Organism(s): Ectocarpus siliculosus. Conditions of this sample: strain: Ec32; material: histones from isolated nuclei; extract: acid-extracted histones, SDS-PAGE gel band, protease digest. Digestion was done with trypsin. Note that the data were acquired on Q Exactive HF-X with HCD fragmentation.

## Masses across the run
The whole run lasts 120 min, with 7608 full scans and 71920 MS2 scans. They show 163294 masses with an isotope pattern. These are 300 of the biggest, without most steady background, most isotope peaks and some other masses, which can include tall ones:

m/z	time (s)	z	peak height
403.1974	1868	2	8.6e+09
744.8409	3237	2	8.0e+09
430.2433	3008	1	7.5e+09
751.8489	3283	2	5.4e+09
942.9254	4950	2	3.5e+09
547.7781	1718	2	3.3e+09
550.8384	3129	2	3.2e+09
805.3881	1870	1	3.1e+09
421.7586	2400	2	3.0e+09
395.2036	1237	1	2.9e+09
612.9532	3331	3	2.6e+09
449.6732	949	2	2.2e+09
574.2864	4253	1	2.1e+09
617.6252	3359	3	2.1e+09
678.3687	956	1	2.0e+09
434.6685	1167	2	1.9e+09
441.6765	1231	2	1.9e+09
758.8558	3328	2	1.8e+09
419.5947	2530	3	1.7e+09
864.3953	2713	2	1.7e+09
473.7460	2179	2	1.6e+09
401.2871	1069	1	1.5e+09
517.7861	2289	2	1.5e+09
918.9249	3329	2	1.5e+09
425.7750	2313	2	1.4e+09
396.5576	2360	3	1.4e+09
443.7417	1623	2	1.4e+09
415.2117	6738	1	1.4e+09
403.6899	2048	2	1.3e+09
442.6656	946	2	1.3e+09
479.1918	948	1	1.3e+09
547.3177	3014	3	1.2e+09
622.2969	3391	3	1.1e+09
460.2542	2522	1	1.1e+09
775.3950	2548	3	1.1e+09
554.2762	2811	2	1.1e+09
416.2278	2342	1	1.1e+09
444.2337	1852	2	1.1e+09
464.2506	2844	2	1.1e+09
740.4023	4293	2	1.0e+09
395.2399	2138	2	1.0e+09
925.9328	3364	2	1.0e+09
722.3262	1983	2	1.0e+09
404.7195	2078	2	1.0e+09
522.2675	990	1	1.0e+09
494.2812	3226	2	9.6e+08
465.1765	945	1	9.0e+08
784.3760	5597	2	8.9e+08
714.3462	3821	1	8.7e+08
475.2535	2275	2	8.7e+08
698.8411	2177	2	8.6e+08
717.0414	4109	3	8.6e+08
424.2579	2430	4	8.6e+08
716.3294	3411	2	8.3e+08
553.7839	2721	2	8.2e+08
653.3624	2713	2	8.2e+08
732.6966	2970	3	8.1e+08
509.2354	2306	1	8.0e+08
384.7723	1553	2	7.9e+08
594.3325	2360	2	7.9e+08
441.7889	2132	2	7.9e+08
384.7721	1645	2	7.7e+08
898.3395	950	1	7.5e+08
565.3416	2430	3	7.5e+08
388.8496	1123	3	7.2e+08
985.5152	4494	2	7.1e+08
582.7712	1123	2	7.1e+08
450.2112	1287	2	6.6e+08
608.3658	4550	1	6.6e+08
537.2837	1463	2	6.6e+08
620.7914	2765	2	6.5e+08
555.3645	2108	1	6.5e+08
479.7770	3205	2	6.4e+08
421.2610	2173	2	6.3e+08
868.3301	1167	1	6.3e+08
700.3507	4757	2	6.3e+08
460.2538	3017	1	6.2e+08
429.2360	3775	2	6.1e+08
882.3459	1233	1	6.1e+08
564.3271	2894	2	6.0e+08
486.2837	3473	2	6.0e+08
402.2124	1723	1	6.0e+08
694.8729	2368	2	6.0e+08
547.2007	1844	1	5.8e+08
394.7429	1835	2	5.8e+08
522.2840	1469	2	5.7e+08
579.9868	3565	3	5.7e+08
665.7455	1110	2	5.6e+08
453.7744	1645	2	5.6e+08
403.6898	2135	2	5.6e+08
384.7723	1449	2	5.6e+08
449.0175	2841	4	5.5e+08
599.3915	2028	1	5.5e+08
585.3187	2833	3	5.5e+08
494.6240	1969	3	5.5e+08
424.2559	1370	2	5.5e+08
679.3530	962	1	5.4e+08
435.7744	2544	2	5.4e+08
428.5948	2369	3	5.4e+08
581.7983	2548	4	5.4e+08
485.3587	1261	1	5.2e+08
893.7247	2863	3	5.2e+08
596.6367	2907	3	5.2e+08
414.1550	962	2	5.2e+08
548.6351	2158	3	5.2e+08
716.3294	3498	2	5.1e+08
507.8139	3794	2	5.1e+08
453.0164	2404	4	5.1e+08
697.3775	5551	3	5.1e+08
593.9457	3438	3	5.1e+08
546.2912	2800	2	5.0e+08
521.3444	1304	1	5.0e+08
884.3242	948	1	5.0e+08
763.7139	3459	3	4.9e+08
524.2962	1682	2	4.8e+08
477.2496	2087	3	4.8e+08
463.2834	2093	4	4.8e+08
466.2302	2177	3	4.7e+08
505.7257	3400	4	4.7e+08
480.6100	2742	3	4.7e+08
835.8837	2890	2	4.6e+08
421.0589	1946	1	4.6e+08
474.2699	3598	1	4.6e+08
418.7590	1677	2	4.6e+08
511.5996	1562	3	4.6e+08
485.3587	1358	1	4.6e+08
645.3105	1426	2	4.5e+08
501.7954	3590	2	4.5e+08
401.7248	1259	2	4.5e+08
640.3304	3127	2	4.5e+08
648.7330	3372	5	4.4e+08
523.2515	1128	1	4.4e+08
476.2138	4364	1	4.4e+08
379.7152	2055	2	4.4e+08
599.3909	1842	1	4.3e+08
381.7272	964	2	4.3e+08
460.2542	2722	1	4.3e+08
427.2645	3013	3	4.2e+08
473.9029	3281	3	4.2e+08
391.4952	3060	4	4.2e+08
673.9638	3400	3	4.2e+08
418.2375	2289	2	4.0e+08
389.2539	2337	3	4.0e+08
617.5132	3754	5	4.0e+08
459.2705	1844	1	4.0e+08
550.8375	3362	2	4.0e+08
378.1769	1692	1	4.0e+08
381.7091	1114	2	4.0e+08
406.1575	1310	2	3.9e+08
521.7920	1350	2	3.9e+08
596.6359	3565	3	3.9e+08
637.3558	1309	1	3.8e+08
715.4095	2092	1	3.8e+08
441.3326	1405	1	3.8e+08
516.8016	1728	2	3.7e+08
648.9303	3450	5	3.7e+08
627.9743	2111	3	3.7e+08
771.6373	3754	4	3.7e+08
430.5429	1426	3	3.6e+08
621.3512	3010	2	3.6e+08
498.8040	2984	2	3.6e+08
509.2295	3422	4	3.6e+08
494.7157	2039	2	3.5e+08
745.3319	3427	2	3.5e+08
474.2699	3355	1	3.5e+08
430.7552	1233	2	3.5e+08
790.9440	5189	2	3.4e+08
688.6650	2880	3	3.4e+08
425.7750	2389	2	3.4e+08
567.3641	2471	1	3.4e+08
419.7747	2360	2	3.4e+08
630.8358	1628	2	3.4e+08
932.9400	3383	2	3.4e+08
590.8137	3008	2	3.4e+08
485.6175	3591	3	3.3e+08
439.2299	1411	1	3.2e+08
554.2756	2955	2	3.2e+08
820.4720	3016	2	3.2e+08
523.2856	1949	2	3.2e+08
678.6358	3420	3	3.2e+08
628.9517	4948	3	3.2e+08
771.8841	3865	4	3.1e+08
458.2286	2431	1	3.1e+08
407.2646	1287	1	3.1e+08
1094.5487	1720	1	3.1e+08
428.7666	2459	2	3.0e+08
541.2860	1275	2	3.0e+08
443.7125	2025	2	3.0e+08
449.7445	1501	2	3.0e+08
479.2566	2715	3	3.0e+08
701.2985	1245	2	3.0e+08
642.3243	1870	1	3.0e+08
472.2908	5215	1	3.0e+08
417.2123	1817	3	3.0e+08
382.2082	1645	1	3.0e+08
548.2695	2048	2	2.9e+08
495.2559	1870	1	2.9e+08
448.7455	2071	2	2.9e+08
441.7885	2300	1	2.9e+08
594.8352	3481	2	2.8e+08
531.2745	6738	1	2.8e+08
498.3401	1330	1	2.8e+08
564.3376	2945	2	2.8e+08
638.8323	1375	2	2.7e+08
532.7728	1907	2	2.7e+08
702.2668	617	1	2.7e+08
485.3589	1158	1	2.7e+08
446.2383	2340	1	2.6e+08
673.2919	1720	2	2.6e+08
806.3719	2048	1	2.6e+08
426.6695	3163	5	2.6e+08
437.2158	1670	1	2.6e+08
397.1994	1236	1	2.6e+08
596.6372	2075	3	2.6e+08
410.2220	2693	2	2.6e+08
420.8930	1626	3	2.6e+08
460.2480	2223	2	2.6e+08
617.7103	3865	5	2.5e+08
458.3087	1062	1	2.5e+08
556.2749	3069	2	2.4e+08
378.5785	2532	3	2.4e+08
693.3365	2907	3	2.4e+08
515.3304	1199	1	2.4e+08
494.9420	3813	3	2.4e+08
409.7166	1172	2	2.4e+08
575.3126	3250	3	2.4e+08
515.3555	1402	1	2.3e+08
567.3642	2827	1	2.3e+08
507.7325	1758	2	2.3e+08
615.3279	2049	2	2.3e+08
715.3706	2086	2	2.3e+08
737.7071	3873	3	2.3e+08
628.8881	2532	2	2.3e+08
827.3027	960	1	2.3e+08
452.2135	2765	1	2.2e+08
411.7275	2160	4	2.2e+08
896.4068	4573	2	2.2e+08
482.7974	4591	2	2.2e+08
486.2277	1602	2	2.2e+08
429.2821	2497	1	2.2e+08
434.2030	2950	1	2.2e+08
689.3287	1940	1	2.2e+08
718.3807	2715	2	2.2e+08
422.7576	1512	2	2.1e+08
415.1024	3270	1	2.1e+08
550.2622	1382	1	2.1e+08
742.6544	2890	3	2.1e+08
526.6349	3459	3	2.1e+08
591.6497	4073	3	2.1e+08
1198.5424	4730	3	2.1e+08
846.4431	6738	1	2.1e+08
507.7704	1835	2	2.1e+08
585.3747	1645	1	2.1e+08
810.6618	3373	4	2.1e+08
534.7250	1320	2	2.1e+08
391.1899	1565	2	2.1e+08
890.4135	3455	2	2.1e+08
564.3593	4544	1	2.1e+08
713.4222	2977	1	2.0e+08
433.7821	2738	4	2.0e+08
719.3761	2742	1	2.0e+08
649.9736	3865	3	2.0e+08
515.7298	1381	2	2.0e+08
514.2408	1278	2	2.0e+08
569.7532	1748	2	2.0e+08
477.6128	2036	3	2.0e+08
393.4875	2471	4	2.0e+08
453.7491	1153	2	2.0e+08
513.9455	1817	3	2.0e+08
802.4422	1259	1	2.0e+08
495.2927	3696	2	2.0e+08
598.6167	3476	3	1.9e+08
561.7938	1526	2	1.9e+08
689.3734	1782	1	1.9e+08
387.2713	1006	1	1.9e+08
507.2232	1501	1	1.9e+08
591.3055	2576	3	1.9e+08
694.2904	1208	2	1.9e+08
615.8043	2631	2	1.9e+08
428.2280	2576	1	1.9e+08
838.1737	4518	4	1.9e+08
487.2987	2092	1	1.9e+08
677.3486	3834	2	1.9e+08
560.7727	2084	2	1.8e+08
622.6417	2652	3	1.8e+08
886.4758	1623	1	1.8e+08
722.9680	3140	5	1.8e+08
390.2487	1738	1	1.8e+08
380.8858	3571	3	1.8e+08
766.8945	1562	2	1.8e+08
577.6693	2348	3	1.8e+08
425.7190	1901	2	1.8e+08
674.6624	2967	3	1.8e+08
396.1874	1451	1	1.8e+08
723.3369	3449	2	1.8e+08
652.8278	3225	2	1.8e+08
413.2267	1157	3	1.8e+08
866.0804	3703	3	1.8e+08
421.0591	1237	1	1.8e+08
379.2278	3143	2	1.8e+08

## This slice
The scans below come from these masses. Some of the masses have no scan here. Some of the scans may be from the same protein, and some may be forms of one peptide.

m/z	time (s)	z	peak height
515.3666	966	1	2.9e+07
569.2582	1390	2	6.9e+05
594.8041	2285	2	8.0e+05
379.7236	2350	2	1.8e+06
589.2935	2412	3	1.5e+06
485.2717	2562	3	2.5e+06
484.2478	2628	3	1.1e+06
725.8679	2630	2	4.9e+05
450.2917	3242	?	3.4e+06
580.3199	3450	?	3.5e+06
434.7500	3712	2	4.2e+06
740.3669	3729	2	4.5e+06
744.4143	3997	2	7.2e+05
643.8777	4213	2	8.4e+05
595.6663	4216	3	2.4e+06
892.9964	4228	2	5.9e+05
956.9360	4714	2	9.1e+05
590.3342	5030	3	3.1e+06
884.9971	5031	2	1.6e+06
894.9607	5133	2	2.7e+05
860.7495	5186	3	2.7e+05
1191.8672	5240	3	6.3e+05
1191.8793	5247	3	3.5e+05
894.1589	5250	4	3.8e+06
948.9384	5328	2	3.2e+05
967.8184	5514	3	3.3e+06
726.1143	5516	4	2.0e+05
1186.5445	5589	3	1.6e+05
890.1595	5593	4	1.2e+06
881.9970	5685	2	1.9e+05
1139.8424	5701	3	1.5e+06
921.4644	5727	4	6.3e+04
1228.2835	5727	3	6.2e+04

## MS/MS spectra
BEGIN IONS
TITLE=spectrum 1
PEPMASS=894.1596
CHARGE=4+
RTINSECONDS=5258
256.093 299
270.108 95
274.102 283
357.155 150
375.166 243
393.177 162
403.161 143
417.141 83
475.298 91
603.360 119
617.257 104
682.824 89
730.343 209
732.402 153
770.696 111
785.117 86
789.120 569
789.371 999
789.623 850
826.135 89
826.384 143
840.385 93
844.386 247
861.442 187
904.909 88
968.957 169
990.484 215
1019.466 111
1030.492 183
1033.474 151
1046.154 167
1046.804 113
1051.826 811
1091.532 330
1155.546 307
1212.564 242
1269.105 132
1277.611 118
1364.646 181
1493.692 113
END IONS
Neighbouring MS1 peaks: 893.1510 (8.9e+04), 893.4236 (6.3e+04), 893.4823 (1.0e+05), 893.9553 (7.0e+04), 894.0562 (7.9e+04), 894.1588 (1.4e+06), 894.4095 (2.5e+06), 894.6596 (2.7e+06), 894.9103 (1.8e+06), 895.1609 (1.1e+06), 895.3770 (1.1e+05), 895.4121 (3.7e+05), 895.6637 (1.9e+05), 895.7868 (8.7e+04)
ID: EGSFPGDM[Oxidation]SLINPFEKEWESWTEEEQATKR
Posterior probability: 99%
Next best: none
From: Light harvesting complex protein (LHCP24, D7FIR0)
Fragment annotation: 475.298 y4, 603.360 y5, 732.402 y6, 861.442 y7, 990.484 y8, 1091.532 y9, 1277.611 y10, 1364.646 y11, 682.824 y11 2+, 1493.692 y12, 840.385 y13 2+, 904.909 y14 2+, 968.957 y15 2+, 1033.474 y16 2+, 1155.546 y18 2+, 770.696 y18 3+, 1212.564 y19 2+, 1269.105 y20 2+, 1019.466 y25 3+, 1051.826 y26 3+, 274.102 b3, 256.093 b3-H2O, 403.161 b4-H2O, 270.108 internal-PGD, 357.155 internal-SWT-H2O, 375.166 internal-SWT, 617.257 internal-PGDM[Oxidation]SL

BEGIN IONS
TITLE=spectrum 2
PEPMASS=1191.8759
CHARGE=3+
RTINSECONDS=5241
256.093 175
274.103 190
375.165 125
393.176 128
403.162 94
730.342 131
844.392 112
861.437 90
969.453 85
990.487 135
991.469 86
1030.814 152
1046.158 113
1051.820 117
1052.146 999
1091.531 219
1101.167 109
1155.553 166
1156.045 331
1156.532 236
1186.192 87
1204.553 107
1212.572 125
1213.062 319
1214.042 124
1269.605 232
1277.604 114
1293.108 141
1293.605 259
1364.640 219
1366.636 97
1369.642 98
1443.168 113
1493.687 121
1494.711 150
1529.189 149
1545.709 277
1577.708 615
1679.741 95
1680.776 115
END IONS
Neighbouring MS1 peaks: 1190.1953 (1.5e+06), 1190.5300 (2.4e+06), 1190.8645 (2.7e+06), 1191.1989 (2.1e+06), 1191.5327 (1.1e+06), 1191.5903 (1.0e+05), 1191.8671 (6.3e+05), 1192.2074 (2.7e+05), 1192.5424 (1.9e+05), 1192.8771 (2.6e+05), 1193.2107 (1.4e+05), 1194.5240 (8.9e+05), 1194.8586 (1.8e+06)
Same neutral mass as scan 1, at another charge and at about the same time. Shared peaks include scan 1's y7, y8, y9, y10, y11, y12, y18 2+ and y19 2+.
ID: EGSFPGDM[Oxidation]SLINPFEKEWESWTEEEQATKR
Posterior probability: 90%
Next best: none
From: Light harvesting complex protein (LHCP24, D7FIR0)
Fragment annotation: 861.437 y7, 990.487 y8, 1091.531 y9, 1277.604 y10, 1364.640 y11, 1493.687 y12, 1679.741 y13, 1155.553 y18 2+, 1212.572 y19 2+, 274.103 b3, 256.093 b3-H2O, 403.162 b4-H2O, 1186.192 prec-NH3 3+, 375.165 internal-SWT, 1156.045 y18 2+ iso1

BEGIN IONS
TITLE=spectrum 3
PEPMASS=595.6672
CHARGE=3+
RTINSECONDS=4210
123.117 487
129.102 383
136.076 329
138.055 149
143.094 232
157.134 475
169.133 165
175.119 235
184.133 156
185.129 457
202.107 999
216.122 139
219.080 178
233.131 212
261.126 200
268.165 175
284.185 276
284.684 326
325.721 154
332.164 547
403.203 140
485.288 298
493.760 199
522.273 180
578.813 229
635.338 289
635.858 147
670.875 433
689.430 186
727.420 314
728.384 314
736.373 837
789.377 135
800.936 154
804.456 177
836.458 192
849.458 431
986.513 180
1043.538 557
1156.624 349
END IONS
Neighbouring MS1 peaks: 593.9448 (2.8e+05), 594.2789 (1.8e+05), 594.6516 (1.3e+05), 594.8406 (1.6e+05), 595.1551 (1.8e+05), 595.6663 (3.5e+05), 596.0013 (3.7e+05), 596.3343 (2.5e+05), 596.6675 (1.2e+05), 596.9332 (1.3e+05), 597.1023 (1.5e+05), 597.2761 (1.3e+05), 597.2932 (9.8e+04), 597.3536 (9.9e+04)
ID: IAM[Oxidation]LAILGHITAQNFR
Posterior probability: 99%
Next best: none
From: Light harvesting complex protein (LHCP24, D7FIR0)
Fragment annotation: 175.119 y1, 736.373 y6, 849.458 y7, 986.513 y8, 493.760 y8 2+, 1043.538 y9, 522.273 y9 2+, 1156.624 y10, 578.813 y10 2+, 670.875 y12 2+, 727.420 y13 2+, 800.936 y14 2+, 836.458 y15 2+, 185.129 b2, 332.164 b3, 804.456 y15-CH4SO 2+, 268.165 b3-CH4SO, 157.134 a2, 219.080 internal-AM[Oxidation], 233.131 internal-M[Oxidation]L-CO, 261.126 internal-M[Oxidation]L, 403.203 internal-AM[Oxidation]LA

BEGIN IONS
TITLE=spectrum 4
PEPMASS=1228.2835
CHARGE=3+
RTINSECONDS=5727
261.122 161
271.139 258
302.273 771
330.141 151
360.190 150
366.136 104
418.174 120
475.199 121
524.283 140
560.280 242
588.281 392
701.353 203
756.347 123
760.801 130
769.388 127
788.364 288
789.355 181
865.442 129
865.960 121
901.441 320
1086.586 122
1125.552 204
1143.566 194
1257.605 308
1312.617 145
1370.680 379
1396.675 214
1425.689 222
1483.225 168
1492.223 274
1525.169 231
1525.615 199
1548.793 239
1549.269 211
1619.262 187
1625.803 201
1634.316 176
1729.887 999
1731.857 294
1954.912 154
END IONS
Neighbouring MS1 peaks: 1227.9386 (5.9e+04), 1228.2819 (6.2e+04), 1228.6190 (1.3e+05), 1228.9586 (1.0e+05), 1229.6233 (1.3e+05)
ID: AAQM[Oxidation]GILGLM[Oxidation]VHEQINNTPYVINEILGSHVQFN
Posterior probability: 90%
Next best: none
From: Light harvesting complex protein (LHCP24, D7FIR0)
Fragment annotation: 788.364 y7, 901.441 y8, 1143.566 y10, 1257.605 y11, 1370.680 y12, 1729.887 y15, 865.442 y15 2+, 271.139 b3, 418.174 b4, 475.199 b5, 588.281 b6, 701.353 b7, 1125.552 y10-H2O, 1483.225 y26-NH3 2+, 560.280 a6, 261.122 internal-LM[Oxidation], 330.141 internal-NNT, 360.190 internal-LM[Oxidation]V

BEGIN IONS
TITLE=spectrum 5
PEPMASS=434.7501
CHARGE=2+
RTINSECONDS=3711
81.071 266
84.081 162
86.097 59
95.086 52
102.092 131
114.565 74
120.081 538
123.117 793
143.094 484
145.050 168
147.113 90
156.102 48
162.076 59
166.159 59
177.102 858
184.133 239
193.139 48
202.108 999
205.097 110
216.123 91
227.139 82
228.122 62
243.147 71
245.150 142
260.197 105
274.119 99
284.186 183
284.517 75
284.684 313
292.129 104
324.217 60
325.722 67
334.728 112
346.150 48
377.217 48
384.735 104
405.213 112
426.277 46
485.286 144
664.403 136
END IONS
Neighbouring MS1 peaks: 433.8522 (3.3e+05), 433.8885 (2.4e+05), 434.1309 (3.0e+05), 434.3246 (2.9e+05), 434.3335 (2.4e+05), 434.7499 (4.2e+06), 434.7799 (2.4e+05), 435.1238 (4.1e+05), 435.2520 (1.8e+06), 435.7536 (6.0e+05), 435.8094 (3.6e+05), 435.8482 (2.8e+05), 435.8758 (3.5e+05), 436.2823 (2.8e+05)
ID: unidentified

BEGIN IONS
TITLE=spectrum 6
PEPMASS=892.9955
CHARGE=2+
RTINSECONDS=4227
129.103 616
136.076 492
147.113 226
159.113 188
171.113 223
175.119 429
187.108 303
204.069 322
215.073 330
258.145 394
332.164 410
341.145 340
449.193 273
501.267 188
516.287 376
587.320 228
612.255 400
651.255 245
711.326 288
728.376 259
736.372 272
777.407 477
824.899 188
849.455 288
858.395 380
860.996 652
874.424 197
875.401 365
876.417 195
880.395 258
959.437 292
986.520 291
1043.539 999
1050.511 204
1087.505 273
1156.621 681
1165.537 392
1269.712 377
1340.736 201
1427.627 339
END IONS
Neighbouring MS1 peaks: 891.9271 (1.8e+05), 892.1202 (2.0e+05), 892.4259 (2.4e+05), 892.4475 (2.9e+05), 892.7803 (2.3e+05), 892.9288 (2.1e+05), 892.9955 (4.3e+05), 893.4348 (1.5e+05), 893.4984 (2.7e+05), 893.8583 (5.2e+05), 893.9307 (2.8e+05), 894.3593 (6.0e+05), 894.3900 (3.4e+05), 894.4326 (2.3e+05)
The same neutral mass as scan 3, in a different charge state and at about the same time. Recurring here: scan 3's b3, y1, y6, y7, y8, y9 and y10.
ID: IAM[Oxidation]LAILGHITAQNFR
Posterior probability: 99%
Next best: none
From: Light harvesting complex protein (LHCP24, D7FIR0)
Fragment annotation: 175.119 y1, 736.372 y6, 849.455 y7, 986.520 y8, 1043.539 y9, 1156.621 y10, 1269.712 y11, 1340.736 y12, 332.164 b3, 516.287 b5, 860.996 prec-CH4SO 2+

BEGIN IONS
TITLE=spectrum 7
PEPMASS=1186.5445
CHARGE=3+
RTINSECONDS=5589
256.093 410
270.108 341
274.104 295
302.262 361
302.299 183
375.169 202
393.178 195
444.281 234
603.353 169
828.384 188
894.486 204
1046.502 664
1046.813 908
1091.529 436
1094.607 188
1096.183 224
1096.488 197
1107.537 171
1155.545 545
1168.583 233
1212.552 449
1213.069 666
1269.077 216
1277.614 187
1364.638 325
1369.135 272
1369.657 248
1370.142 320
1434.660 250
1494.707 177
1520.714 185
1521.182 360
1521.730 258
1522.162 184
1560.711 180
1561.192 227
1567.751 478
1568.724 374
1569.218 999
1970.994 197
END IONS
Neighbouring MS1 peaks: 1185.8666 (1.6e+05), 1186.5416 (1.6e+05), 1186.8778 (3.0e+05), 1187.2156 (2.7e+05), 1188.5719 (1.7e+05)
Compared with scan 2, the neutral mass is about 15.99 Da lighter. Recurring here: that scan's b3, y9, y10, y11, y18 2+ and y19 2+.
ID: EGSFPGDMSLINPFEKEWESWTEEEQATKR
Posterior probability: 90%
Next best: none
From: Light harvesting complex protein (LHCP24, D7FIR0)
Fragment annotation: 603.353 y5, 1091.529 y9, 1277.614 y10, 1364.638 y11, 1155.545 y18 2+, 1212.552 y19 2+, 1269.077 y20 2+, 1369.135 y22 2+, 1434.660 y23 2+, 1520.714 y25 2+, 1569.218 y26 2+, 274.104 b3, 1560.711 y26-NH3 2+, 256.093 b3-H2O, 270.108 internal-PGD

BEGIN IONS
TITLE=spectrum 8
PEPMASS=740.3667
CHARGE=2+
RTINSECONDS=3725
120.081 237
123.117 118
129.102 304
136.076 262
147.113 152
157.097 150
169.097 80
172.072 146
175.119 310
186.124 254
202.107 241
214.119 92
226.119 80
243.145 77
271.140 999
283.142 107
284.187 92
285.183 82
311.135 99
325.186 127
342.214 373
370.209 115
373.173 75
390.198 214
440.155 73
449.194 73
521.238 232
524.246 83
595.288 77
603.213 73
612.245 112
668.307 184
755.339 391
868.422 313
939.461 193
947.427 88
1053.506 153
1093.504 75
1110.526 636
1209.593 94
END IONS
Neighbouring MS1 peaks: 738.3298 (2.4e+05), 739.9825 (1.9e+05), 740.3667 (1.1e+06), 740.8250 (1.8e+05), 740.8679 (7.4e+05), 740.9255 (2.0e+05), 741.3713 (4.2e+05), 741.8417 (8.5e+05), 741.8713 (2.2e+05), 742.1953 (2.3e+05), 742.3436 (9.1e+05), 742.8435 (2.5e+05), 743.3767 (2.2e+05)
ID: VGNVGNALSFMNEK
Posterior probability: 99%
Next best: none
From: RNA helicase (Esi_0186_0022, D8LH21)
Fragment annotation: 147.113 y1, 390.198 y3, 521.238 y4, 668.307 y5, 755.339 y6, 868.422 y7, 939.461 y8, 1053.506 y9, 1110.526 y10, 1209.593 y11, 157.097 b2, 271.140 b3, 370.209 b4, 373.173 y3-NH3, 1093.504 y10-NH3, 524.246 b6-NH3, 595.288 b7-NH3, 129.102 a2, 243.145 a3, 342.214 a4, 172.072 internal-GN, 186.124 internal-NV-CO, 214.119 internal-NV, 120.081 imm. F

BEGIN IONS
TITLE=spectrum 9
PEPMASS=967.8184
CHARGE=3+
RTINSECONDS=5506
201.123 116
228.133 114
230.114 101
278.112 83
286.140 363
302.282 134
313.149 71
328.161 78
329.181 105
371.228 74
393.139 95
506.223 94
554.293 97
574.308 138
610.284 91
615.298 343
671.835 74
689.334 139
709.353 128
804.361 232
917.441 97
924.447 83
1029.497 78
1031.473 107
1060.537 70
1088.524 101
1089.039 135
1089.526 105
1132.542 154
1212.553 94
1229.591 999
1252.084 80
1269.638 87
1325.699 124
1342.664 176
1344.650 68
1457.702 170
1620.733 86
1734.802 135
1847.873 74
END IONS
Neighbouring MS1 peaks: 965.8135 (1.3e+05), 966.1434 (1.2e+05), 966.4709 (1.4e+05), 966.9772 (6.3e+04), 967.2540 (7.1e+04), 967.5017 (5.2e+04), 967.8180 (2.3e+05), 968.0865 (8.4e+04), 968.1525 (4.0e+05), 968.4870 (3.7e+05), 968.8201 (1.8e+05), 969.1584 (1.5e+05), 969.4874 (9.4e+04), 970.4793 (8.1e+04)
ID: GLDINNVTQVINYDLPTNIDDYVHR
Posterior probability: 99%
Next best: none
From: RNA helicase (Esi_0186_0022, D8LH21)
Fragment annotation: 574.308 y4, 689.334 y5, 804.361 y6, 917.441 y7, 1031.473 y8, 1132.542 y9, 1229.591 y10, 615.298 y10 2+, 1342.664 y11, 671.835 y11 2+, 1457.702 y12, 1620.733 y13, 1734.802 y14, 1847.873 y15, 924.447 y15 2+, 1088.524 y18 2+, 286.140 b3, 1212.553 y10-NH3, 1029.497 y17-NH3 2+, 610.284 b6-NH3, 709.353 b7-NH3, 201.123 internal-VT, 228.133 internal-IN, 230.114 internal-TQ, 278.112 internal-NY, 313.149 internal-PTN, 328.161 internal-NNV, 329.181 internal-VTQ, 393.139 internal-NYD, 506.223 internal-INYD

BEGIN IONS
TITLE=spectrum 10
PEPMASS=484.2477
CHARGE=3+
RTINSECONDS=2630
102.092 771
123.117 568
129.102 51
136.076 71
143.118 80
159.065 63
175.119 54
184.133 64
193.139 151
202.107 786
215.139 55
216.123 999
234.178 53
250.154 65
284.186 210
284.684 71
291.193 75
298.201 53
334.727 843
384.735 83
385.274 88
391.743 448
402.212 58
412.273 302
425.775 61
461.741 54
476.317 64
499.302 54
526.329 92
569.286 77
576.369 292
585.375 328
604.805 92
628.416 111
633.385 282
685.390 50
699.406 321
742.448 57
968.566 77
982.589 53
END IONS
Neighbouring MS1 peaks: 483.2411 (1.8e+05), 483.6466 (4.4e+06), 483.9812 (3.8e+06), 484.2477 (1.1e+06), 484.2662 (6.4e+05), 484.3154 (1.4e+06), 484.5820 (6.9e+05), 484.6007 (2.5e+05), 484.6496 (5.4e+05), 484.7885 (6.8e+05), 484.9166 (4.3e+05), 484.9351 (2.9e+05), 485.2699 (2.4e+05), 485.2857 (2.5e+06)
ID: ELASQIYDEARR
Posterior probability: 90%
Next best: none
From: RNA helicase (Esi_0186_0022, D8LH21)
Fragment annotation: 175.119 y1, 461.741 y7 2+, 569.286 y9 2+, 604.805 y10 2+, 215.139 a2, 136.076 imm. Y

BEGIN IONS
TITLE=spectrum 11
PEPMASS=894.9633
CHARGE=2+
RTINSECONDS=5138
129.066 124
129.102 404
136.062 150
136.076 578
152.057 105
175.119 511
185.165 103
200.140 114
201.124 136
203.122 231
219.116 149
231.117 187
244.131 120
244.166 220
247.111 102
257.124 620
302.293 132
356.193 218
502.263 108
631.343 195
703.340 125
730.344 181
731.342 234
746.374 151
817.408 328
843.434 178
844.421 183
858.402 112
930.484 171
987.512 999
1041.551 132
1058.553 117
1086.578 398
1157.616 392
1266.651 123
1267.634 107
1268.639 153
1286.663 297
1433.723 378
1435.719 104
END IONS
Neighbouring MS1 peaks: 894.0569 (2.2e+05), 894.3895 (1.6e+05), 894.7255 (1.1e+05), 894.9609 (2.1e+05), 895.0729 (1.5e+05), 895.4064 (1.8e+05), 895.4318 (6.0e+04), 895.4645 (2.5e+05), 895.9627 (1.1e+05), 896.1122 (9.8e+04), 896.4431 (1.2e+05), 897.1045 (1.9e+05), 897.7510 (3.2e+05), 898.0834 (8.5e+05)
ID: GAQVFEAVGLADEIVDR
Posterior probability: 99%
Next best: none
From: Glutamate synthase (NADH/NADPH-dependent), C-terminal part (GOGAT, D8LCE0)
Fragment annotation: 175.119 y1, 631.343 y5, 746.374 y6, 817.408 y7, 930.484 y8, 987.512 y9, 1086.578 y10, 1157.616 y11, 1286.663 y12, 1433.723 y13, 129.066 b2, 257.124 b3, 356.193 b4, 703.340 b7, 1268.639 y12-H2O

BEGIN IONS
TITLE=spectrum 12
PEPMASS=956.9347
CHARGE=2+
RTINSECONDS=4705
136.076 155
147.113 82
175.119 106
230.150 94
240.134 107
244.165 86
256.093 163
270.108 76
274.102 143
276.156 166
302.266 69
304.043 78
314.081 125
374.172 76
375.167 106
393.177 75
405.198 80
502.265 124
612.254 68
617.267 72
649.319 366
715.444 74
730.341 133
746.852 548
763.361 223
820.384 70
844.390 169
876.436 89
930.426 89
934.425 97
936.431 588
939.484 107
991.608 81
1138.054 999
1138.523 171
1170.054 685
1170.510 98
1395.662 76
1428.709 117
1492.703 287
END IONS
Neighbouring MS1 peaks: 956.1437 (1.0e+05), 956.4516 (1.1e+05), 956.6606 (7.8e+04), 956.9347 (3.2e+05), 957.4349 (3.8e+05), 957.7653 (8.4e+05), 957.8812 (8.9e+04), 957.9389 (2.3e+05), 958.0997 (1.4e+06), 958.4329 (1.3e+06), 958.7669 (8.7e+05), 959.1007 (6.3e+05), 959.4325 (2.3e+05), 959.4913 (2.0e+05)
ID: EGSFPGDM[Oxidation]SLINPFEKE
Posterior probability: 99%
Next best: none
From: Light harvesting complex protein (LHCP24, D7FIR0)
Fragment annotation: 276.156 y2, 405.198 y3, 649.319 y5, 763.361 y6, 876.436 y7, 1395.662 y12, 1492.703 y13, 746.852 y13 2+, 820.384 y14 2+, 274.102 b3, 1428.709 y13-CH4SO, 256.093 b3-H2O, 270.108 internal-PGD, 374.172 internal-PFE, 502.265 internal-PFEK

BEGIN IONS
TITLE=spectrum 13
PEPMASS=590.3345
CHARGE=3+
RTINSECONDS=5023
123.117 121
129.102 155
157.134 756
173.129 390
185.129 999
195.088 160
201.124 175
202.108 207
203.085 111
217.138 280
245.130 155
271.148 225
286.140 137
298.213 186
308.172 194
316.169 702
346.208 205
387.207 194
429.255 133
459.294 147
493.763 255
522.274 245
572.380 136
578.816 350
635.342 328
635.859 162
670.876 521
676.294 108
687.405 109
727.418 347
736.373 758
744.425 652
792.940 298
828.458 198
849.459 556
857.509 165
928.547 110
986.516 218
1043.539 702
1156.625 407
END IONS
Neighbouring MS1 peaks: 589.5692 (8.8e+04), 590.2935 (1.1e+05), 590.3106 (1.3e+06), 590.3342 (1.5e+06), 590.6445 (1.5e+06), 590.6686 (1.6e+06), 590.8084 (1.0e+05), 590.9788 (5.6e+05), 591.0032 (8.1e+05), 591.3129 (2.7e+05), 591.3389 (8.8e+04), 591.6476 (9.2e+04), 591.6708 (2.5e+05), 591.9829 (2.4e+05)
Compared with scan 6, the neutral mass is about 15.99 Da lighter. Recurring here: that scan's y6, y7, y8, y9 and y10. Shifted by that mass: that scan's b3 to 316.169.
ID: IAMLAILGHITAQNFR
Posterior probability: 99%
Next best: none
From: Light harvesting complex protein (LHCP24, D7FIR0)
Fragment annotation: 736.373 y6, 849.459 y7, 986.516 y8, 493.763 y8 2+, 1043.539 y9, 522.274 y9 2+, 1156.625 y10, 578.816 y10 2+, 670.876 y12 2+, 727.418 y13 2+, 792.940 y14 2+, 828.458 y15 2+, 185.129 b2, 316.169 b3, 429.255 b4, 157.134 a2, 195.088 internal-GH, 203.085 internal-AM, 217.138 internal-ML-CO, 245.130 internal-ML, 298.213 internal-LAI, 308.172 internal-LGH, 387.207 internal-AMLA
Apparently also in the isolation window: SLTSM[Oxidation]TGFALGDLLAQK, charge 3, m/z 590.31; its peaks: 201.124 b2, 346.208 y3, 459.294 y4, 572.380 y5, 687.405 y6, 744.425 y7, 857.509 y8, 928.547 y9

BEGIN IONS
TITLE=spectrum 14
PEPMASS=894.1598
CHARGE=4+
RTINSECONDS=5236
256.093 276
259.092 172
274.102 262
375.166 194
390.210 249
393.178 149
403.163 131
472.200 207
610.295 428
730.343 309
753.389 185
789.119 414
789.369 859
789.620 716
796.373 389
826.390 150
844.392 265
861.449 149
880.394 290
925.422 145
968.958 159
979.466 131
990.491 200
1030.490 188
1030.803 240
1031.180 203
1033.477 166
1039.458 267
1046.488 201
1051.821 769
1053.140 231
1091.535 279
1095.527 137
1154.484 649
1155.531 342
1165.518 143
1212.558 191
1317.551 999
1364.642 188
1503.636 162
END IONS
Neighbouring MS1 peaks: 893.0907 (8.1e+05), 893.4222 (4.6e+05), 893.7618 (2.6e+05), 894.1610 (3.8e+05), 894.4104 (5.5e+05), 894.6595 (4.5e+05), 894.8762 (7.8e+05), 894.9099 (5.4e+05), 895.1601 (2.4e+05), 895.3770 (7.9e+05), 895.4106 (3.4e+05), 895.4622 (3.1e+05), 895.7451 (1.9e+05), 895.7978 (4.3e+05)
Same precursor as scan 1 and at about the same time. Recurring here: that scan's y8, y9, y11, y15 2+, y16 2+, y18 2+, y19 2+ and y26 3+.
ID: EGSFPGDM[Oxidation]SLINPFEKEWESWTEEEQATKR
Posterior probability: 90%
Next best: none
From: Light harvesting complex protein (LHCP24, D7FIR0)
Fragment annotation: 861.449 y7, 990.491 y8, 1091.535 y9, 1364.642 y11, 968.958 y15 2+, 1033.477 y16 2+, 1155.531 y18 2+, 1212.558 y19 2+, 1051.821 y26 3+, 274.102 b3, 256.093 b3-H2O, 403.163 b4-H2O, 375.166 internal-SWT

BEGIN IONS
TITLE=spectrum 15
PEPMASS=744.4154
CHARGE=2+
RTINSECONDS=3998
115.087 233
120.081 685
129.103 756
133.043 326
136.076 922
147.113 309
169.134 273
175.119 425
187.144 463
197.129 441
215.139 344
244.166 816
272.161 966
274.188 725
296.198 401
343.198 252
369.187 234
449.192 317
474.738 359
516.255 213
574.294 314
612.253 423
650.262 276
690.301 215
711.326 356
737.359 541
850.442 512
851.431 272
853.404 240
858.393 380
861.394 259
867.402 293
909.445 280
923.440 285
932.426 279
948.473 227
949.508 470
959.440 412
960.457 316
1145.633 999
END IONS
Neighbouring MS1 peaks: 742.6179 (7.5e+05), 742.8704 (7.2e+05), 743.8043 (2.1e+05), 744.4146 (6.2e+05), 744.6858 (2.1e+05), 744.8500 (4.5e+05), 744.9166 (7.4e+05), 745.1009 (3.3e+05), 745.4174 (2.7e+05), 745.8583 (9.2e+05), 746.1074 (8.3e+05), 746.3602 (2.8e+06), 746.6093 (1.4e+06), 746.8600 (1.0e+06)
ID: TGIAPVVIYGGADVR
Posterior probability: 98%
Next best: none
From: RNA helicase (Esi_0186_0022, D8LH21)
Fragment annotation: 175.119 y1, 274.188 y2, 574.294 y6, 737.359 y7, 369.187 y7 2+, 850.442 y8, 949.508 y9, 1145.633 y11, 272.161 b3, 343.198 b4, 244.166 a3, 169.134 internal-PV-CO, 197.129 internal-PV, 296.198 internal-PVV, 136.076 imm. Y

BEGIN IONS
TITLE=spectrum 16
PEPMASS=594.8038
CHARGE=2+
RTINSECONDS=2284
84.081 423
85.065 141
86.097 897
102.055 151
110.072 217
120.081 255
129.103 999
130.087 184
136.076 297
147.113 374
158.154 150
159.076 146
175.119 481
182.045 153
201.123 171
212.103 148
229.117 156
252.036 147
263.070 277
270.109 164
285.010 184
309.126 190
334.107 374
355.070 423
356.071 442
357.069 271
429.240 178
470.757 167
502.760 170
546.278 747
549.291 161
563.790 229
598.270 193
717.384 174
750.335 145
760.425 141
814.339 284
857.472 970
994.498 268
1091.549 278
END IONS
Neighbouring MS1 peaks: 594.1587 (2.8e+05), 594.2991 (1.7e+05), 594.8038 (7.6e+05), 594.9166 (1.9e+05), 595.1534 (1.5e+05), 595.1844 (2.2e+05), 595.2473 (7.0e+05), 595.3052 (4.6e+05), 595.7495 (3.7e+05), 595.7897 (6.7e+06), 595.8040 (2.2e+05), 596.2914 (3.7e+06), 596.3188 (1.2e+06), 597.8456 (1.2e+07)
ID: PPGGYGAVSVER
Posterior probability: 75%
Next best: none
From: Possible Cdc2-related protein kinase (CDK, D8LK48), if the peptide is right
Fragment annotation: 175.119 y1, 717.384 y7, 994.498 y10, 1091.549 y11, 546.278 y11 2+, 102.055 imm. E, 136.076 imm. Y

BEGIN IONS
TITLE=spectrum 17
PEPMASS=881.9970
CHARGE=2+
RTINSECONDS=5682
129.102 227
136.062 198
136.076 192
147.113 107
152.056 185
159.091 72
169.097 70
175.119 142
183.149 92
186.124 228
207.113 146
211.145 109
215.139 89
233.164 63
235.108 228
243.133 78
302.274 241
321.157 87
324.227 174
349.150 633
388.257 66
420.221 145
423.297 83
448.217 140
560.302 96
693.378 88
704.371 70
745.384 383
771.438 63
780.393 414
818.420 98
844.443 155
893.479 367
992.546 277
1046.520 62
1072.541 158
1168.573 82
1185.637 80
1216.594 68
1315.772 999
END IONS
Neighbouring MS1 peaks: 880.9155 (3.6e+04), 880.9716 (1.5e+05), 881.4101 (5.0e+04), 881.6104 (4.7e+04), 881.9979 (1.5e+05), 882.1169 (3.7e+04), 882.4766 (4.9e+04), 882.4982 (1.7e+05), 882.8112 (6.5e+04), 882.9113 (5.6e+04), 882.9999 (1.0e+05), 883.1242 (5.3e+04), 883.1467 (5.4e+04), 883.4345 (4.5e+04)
ID: SFNVPLLVLGGGGYTLR
Posterior probability: 90%
Next best: none
From: Histone deacetylase (Esi_0147_0031, D7FKQ3)
Fragment annotation: 175.119 y1, 780.393 y8, 893.479 y9, 992.546 y10, 1315.772 y13, 235.108 b2, 349.150 b3, 448.217 b4, 771.438 b7, 207.113 a2, 321.157 a3, 420.221 a4, 183.149 internal-PL-CO, 211.145 internal-PL, 215.139 internal-TL, 324.227 internal-PLL, 423.297 internal-VPLL, 136.076 imm. Y

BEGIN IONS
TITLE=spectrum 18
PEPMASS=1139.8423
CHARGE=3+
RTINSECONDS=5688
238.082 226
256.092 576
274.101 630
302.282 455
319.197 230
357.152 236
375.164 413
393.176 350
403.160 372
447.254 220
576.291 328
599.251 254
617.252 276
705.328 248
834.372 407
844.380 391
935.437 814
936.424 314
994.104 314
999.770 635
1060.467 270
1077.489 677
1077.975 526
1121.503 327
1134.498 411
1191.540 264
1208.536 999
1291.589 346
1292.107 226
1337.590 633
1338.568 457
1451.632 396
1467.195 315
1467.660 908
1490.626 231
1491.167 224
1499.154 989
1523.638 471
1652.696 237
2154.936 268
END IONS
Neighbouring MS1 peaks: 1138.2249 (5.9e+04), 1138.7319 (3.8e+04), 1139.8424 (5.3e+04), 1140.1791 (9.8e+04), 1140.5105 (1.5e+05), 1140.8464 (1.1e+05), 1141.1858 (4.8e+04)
Relative to scan 2, the neutral mass is about 156.10 Da lighter. Shared peaks include that scan's b3. Moved by the same mass: scan 2's y7 to 705.328 (y6 here), y8 to 834.372 (y7 here), y9 to 935.437 (y8 here), y10 to 1121.503 (y9 here), y11 to 1208.536 (y10 here).
ID: EGSFPGDM[Oxidation]SLINPFEKEWESWTEEEQATK
Posterior probability: 99%
Next best: none
From: Light harvesting complex protein (LHCP24, D7FIR0)
Fragment annotation: 319.197 y3, 447.254 y4, 576.291 y5, 705.328 y6, 834.372 y7, 935.437 y8, 1121.503 y9, 1208.536 y10, 1337.590 y11, 1523.638 y12, 1652.696 y13, 1077.489 y17 2+, 1134.498 y18 2+, 1499.154 y25 2+, 274.101 b3, 1191.540 y10-NH3, 256.092 b3-H2O, 403.160 b4-H2O, 1490.626 b14-H2O, 357.152 internal-SWT-H2O, 375.164 internal-SWT, 617.252 internal-PGDM[Oxidation]SL

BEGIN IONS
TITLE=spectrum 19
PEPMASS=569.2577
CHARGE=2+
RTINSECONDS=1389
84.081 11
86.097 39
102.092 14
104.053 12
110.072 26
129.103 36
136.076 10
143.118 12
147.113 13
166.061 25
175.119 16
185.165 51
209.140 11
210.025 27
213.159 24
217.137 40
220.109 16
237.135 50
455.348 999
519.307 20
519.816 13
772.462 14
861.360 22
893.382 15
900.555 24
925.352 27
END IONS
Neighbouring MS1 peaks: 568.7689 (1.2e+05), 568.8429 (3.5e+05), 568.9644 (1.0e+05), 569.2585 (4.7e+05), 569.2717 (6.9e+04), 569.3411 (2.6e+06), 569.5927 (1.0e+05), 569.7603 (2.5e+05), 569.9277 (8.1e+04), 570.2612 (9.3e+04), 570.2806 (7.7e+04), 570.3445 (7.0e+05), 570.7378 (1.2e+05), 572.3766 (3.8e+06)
ID: IVEEEDM[Oxidation]TR
Posterior probability: 90%
Next best: none
From: RNA helicase (Esi_0186_0022, D8LH21)
Fragment annotation: 175.119 y1, 925.352 y7, 213.159 b2, 861.360 y7-CH4SO, 185.165 a2, 86.097 imm. L/I, 104.053 imm. M

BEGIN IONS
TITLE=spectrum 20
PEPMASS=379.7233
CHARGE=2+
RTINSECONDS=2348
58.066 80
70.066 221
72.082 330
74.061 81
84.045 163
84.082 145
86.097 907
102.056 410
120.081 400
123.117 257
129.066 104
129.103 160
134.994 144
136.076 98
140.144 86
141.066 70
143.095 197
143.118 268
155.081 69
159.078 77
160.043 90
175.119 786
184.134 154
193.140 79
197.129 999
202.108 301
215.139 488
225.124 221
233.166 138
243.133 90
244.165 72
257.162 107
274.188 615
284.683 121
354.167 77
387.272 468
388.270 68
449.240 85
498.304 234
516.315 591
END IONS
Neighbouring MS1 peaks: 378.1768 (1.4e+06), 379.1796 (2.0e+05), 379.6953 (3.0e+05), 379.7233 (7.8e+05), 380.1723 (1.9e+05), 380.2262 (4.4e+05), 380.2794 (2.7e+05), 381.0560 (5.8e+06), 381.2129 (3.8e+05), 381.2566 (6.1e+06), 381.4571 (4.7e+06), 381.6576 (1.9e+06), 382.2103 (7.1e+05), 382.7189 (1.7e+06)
ID: unassigned

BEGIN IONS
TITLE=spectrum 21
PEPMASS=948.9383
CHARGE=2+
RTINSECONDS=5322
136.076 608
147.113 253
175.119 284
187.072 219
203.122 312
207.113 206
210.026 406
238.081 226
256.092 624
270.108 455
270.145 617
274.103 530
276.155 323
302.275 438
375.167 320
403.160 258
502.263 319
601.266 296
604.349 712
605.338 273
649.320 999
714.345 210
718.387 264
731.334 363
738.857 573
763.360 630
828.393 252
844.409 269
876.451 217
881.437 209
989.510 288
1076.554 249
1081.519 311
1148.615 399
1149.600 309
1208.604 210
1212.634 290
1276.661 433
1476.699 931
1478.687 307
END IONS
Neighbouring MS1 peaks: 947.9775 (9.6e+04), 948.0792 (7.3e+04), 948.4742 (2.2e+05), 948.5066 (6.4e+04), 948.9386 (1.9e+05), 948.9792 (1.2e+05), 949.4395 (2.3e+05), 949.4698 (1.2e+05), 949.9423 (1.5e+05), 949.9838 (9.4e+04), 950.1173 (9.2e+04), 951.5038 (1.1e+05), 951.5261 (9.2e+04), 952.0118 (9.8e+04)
Against scan 12, the neutral mass is about 15.99 Da lighter. The peaks in common include that scan's b3, y2, y5, y6 and y7. Shifted by that mass, divided by the ion's charge: scan 12's y13 to 1476.699, y13 2+ to 738.857.
ID: EGSFPGDMSLINPFEKE
Posterior probability: 99%
Next best: none
From: Light harvesting complex protein (LHCP24, D7FIR0)
Fragment annotation: 276.155 y2, 649.320 y5, 763.360 y6, 876.451 y7, 1076.554 y9, 1476.699 y13, 738.857 y13 2+, 187.072 b2, 274.103 b3, 256.092 b3-H2O, 403.160 b4-H2O, 270.108 internal-PGD, 502.263 internal-PFEK, 601.266 internal-PGDMSL

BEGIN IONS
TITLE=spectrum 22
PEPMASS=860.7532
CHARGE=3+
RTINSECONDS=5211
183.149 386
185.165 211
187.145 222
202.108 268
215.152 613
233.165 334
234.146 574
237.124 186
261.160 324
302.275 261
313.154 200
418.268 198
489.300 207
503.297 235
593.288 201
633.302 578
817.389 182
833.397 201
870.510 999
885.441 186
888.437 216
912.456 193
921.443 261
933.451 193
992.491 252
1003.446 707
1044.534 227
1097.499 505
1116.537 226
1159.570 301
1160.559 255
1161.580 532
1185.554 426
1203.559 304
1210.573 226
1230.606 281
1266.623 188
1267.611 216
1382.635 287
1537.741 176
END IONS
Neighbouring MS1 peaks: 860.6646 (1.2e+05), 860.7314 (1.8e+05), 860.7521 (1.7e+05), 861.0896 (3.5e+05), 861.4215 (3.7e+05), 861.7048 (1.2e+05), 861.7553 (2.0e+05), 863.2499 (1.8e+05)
ID: FPGM[Oxidation]LAPSADLSFADC[Propionamide]PNGLAAISK
Posterior probability: 85%
Next best: none
From: Light harvesting complex protein (LHCP24, D7FIR0)
Fragment annotation: 234.146 y2, 418.268 y4, 489.300 y5, 870.510 y9, 1044.534 y10, 1159.570 y11, 1230.606 y12, 633.302 b6, 817.389 b8, 888.437 b9, 1003.446 b10, 1116.537 b11, 1203.559 b12, 1185.554 b12-H2O

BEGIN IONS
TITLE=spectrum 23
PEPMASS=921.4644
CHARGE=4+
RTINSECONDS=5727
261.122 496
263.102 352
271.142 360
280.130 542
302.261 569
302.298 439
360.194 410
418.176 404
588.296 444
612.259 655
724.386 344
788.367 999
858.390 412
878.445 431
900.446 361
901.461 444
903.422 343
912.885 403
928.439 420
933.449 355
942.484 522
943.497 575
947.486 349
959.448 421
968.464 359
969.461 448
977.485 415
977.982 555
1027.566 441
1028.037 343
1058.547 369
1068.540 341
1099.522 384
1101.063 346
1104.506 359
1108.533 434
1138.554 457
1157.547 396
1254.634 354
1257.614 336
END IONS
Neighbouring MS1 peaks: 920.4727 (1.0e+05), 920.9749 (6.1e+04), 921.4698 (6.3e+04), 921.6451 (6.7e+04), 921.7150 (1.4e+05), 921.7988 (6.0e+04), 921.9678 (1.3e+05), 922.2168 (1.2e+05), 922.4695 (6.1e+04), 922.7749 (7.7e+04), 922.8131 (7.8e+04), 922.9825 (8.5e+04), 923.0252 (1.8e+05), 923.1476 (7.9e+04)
Same neutral mass as scan 4, at another charge and at about the same time. Shared peaks include scan 4's b3, b4, y7, y8 and y11.
ID: AAQM[Oxidation]GILGLM[Oxidation]VHEQINNTPYVINEILGSHVQFN
Posterior probability: 90%
Next best: none
From: Light harvesting complex protein (LHCP24, D7FIR0)
Fragment annotation: 280.130 y2, 788.367 y7, 901.461 y8, 1257.614 y11, 271.142 b3, 418.176 b4, 1254.634 b12, 977.485 b18 2+, 263.102 y2-NH3, 968.464 b18-H2O 2+, 360.194 internal-LM[Oxidation]V, 977.982 b18 2+ iso1

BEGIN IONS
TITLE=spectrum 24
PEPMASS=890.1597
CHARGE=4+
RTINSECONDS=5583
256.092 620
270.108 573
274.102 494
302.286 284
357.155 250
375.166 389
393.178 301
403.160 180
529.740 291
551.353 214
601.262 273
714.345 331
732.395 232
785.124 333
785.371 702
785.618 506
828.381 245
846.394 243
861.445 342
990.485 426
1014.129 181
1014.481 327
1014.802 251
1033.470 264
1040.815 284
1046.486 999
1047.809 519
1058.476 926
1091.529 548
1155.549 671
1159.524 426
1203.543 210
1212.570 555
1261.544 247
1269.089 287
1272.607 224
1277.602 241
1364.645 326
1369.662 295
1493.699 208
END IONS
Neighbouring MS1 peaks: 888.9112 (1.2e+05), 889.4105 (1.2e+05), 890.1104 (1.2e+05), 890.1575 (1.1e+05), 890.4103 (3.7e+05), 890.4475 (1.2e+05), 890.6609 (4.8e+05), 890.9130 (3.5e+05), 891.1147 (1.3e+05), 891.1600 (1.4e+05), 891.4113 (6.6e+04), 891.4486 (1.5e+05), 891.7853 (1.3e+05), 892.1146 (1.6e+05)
Same neutral mass as scan 7, at another charge and at about the same time. Shared peaks include scan 7's b3, y9, y10, y11, y18 2+, y19 2+ and y20 2+.
ID: EGSFPGDMSLINPFEKEWESWTEEEQATKR
Posterior probability: 90%
Next best: none
From: Light harvesting complex protein (LHCP24, D7FIR0)
Fragment annotation: 732.395 y6, 861.445 y7, 990.485 y8, 1091.529 y9, 1277.602 y10, 1364.645 y11, 1493.699 y12, 1033.470 y16 2+, 1155.549 y18 2+, 1212.570 y19 2+, 1269.089 y20 2+, 846.394 y20 3+, 1014.129 y25 3+, 1046.486 y26 3+, 274.102 b3, 1203.543 y19-H2O 2+, 256.092 b3-H2O, 403.160 b4-H2O, 270.108 internal-PGD, 357.155 internal-SWT-H2O, 375.166 internal-SWT, 601.262 internal-PGDMSL

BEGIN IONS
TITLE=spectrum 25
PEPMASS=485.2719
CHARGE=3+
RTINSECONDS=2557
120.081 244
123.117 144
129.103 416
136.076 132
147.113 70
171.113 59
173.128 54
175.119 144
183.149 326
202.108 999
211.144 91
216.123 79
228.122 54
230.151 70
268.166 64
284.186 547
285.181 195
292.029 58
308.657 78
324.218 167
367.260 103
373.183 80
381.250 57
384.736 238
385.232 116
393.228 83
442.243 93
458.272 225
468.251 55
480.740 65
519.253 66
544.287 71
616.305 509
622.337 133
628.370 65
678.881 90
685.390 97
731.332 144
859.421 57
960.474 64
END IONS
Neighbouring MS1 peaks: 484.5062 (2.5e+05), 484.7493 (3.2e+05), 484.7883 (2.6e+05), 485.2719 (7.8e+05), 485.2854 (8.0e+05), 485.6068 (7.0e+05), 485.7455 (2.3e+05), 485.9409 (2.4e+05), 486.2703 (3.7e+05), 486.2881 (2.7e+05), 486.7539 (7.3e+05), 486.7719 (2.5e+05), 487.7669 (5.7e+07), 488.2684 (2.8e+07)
ID: PLGLLTKDPSQER
Posterior probability: 99%
Next best: none
From: Light harvesting complex protein (LHCP24, D7FIR0)
Fragment annotation: 175.119 y1, 519.253 y4, 616.305 y5, 308.657 y5 2+, 731.332 y6, 859.421 y7, 960.474 y8, 480.740 y8 2+, 622.337 y11 2+, 678.881 y12 2+, 211.144 b2, 268.166 b3, 381.250 b4, 183.149 a2

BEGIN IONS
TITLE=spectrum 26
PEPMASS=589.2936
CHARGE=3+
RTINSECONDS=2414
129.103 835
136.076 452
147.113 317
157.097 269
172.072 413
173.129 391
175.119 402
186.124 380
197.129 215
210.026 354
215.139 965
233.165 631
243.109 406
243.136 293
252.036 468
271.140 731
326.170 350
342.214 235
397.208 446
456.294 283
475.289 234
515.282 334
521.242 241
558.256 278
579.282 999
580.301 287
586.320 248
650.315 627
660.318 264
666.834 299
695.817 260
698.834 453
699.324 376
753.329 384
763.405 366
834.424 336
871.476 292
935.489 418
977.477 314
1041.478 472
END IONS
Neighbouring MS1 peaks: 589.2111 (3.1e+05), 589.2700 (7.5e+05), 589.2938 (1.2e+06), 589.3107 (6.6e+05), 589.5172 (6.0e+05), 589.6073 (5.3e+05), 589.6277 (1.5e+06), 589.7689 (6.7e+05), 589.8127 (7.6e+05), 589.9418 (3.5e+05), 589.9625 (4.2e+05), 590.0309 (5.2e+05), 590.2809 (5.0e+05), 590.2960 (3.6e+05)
Compared with scan 8, the neutral mass is about 286.14 Da heavier. The peaks in common include scan 8's b2 and b3. Shifted by that mass: scan 8's y6 to 1041.478 (y8 here).
ID: VGNVGNALSFM[Oxidation]NEKNR
Posterior probability: 90%
Next best: none
From: RNA helicase (Esi_0186_0022, D8LH21)
Fragment annotation: 175.119 y1, 1041.478 y8, 521.242 y8 2+, 698.834 y12 2+, 157.097 b2, 271.140 b3, 977.477 y8-CH4SO, 666.834 y12-CH4SO 2+, 129.103 a2, 243.109 internal-GNA
Apparently also in the isolation window: ELTALAPSTM[Oxidation]K, charge 2, m/z 589.31; its peaks: 147.113 y1, 243.136 b2, 579.282 y5, 650.315 y6, 763.405 y7, 935.489 y9

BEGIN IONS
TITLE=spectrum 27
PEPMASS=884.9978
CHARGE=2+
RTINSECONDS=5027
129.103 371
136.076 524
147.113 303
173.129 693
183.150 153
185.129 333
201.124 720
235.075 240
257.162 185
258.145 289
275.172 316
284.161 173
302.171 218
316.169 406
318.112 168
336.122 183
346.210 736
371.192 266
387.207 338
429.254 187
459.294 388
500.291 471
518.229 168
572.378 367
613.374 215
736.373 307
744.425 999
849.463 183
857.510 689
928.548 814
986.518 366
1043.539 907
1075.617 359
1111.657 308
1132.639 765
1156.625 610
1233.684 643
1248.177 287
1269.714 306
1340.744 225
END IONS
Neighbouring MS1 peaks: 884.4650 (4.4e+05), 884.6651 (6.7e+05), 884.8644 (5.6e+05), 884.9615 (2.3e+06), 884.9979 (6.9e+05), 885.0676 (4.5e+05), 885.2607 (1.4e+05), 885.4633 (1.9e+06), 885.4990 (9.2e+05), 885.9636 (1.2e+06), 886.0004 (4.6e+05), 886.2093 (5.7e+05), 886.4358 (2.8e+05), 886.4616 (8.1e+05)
Same neutral mass as scan 13, in a different charge state and at about the same time. Recurring here: that scan's b2, b3, b4, y6, y7, y8, y9 and y10.
ID: IAMLAILGHITAQNFR
Posterior probability: 99%
Next best: none
From: Light harvesting complex protein (LHCP24, D7FIR0)
Fragment annotation: 736.373 y6, 849.463 y7, 986.518 y8, 1043.539 y9, 1156.625 y10, 1269.714 y11, 1340.744 y12, 185.129 b2, 316.169 b3, 429.254 b4, 500.291 b5, 613.374 b6, 387.207 internal-AMLA
Apparently also in the isolation window: SLTSM[Oxidation]TGFALGDLLAQK, charge 2, m/z 884.96; its peaks: 147.113 y1, 201.124 b2, 275.172 y2, 302.171 b3, 346.210 y3, 459.294 y4, 572.378 y5, 744.425 y7, 857.510 y8, 928.548 y9, 1075.617 y10, 1132.639 y11, 1233.684 y12

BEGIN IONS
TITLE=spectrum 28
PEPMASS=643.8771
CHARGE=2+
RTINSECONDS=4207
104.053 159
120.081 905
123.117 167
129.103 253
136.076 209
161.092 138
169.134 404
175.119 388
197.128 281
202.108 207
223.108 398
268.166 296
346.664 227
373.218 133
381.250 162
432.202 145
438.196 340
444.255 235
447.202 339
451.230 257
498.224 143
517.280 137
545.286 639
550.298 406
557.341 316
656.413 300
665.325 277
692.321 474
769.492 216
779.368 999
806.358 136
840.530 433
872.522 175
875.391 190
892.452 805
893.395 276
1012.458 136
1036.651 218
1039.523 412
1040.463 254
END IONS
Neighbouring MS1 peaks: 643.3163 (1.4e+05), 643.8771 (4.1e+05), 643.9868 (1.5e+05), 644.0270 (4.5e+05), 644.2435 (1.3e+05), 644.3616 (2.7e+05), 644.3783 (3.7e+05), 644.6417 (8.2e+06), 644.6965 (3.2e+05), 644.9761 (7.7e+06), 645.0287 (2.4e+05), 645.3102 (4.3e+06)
ID: SYPVALVLAPTR
Posterior probability: 99%
Next best: none
From: RNA helicase (Esi_0186_0022, D8LH21)
Fragment annotation: 175.119 y1, 373.218 y3, 444.255 y4, 557.341 y5, 656.413 y6, 769.492 y7, 840.530 y8, 1036.651 y10, 223.108 a2, 268.166 internal-PVA, 381.250 internal-PVAL, 136.076 imm. Y
Apparently also in the isolation window: RGMSIM[Oxidation]NSFINDVFER, charge 3, m/z 644.64; its peaks: 432.202 b4, 451.230 y3, 545.286 b5, 550.298 y4, 665.325 y5, 692.321 b6, 779.368 y6, 892.452 y7, 893.395 b8, 1039.523 y8, 1040.463 b9

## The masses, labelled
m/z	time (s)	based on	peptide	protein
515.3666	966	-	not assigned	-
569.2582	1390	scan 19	IVEEEDM[Oxidation]TR	RNA helicase (D8LH21)
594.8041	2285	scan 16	PPGGYGAVSVER (uncertain)	CDK, if the peptide is right
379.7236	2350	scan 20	not assigned	-
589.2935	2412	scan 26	VGNVGNALSFM[Oxidation]NEKNR	RNA helicase (D8LH21)
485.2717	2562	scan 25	PLGLLTKDPSQER	LHCP24
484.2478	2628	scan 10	ELASQIYDEARR	RNA helicase (D8LH21)
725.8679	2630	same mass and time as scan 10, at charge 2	ELASQIYDEARR	RNA helicase (D8LH21)
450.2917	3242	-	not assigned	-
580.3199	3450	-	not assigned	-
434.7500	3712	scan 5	not assigned	-
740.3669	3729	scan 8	VGNVGNALSFMNEK	RNA helicase (D8LH21)
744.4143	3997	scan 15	TGIAPVVIYGGADVR	RNA helicase (D8LH21)
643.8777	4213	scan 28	SYPVALVLAPTR	RNA helicase (D8LH21)
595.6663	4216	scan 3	IAM[Oxidation]LAILGHITAQNFR	LHCP24
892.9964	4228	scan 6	IAM[Oxidation]LAILGHITAQNFR	LHCP24
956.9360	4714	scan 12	EGSFPGDM[Oxidation]SLINPFEKE	LHCP24
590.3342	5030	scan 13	IAMLAILGHITAQNFR	LHCP24
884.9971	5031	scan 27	IAMLAILGHITAQNFR	LHCP24
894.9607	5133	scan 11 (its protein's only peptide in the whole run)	GAQVFEAVGLADEIVDR	GOGAT (rests on one peptide)
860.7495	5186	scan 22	FPGM[Oxidation]LAPSADLSFADC[Propionamide]PNGLAAISK	LHCP24
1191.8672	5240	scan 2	EGSFPGDM[Oxidation]SLINPFEKEWESWTEEEQATKR	LHCP24
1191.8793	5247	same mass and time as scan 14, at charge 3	EGSFPGDM[Oxidation]SLINPFEKEWESWTEEEQATKR	LHCP24
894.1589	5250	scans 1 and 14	EGSFPGDM[Oxidation]SLINPFEKEWESWTEEEQATKR	LHCP24
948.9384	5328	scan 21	EGSFPGDMSLINPFEKE	LHCP24
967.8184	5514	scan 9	GLDINNVTQVINYDLPTNIDDYVHR	RNA helicase (D8LH21)
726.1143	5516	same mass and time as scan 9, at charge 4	GLDINNVTQVINYDLPTNIDDYVHR	RNA helicase (D8LH21)
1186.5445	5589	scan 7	EGSFPGDMSLINPFEKEWESWTEEEQATKR	LHCP24
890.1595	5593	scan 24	EGSFPGDMSLINPFEKEWESWTEEEQATKR	LHCP24
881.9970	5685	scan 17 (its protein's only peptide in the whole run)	SFNVPLLVLGGGGYTLR	Histone deacetylase (D7FKQ3) (rests on one peptide)
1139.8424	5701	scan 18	EGSFPGDM[Oxidation]SLINPFEKEWESWTEEEQATK	LHCP24
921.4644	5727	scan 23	AAQM[Oxidation]GILGLM[Oxidation]VHEQINNTPYVINEILGSHVQFN	LHCP24
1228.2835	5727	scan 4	AAQM[Oxidation]GILGLM[Oxidation]VHEQINNTPYVINEILGSHVQFN	LHCP24

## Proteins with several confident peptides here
- Scans 1, 2, 3, 4, 6, 7, 12, 13, 14, 18, 21, 22, 23, 24, 25 and 27: 7 peptides of Light harvesting complex protein (LHCP24, D7FIR0). These scans cover residues 61-73, 87-127, 152-181 and 190-222 of its 222 residues.
- Scans 8, 9, 10, 15, 19, 26 and 28: 7 peptides of RNA helicase (Esi_0186_0022, D8LH21). These scans cover residues 287-310, 315-329, 386-394, 526-550 and 557-572 of its 699 residues.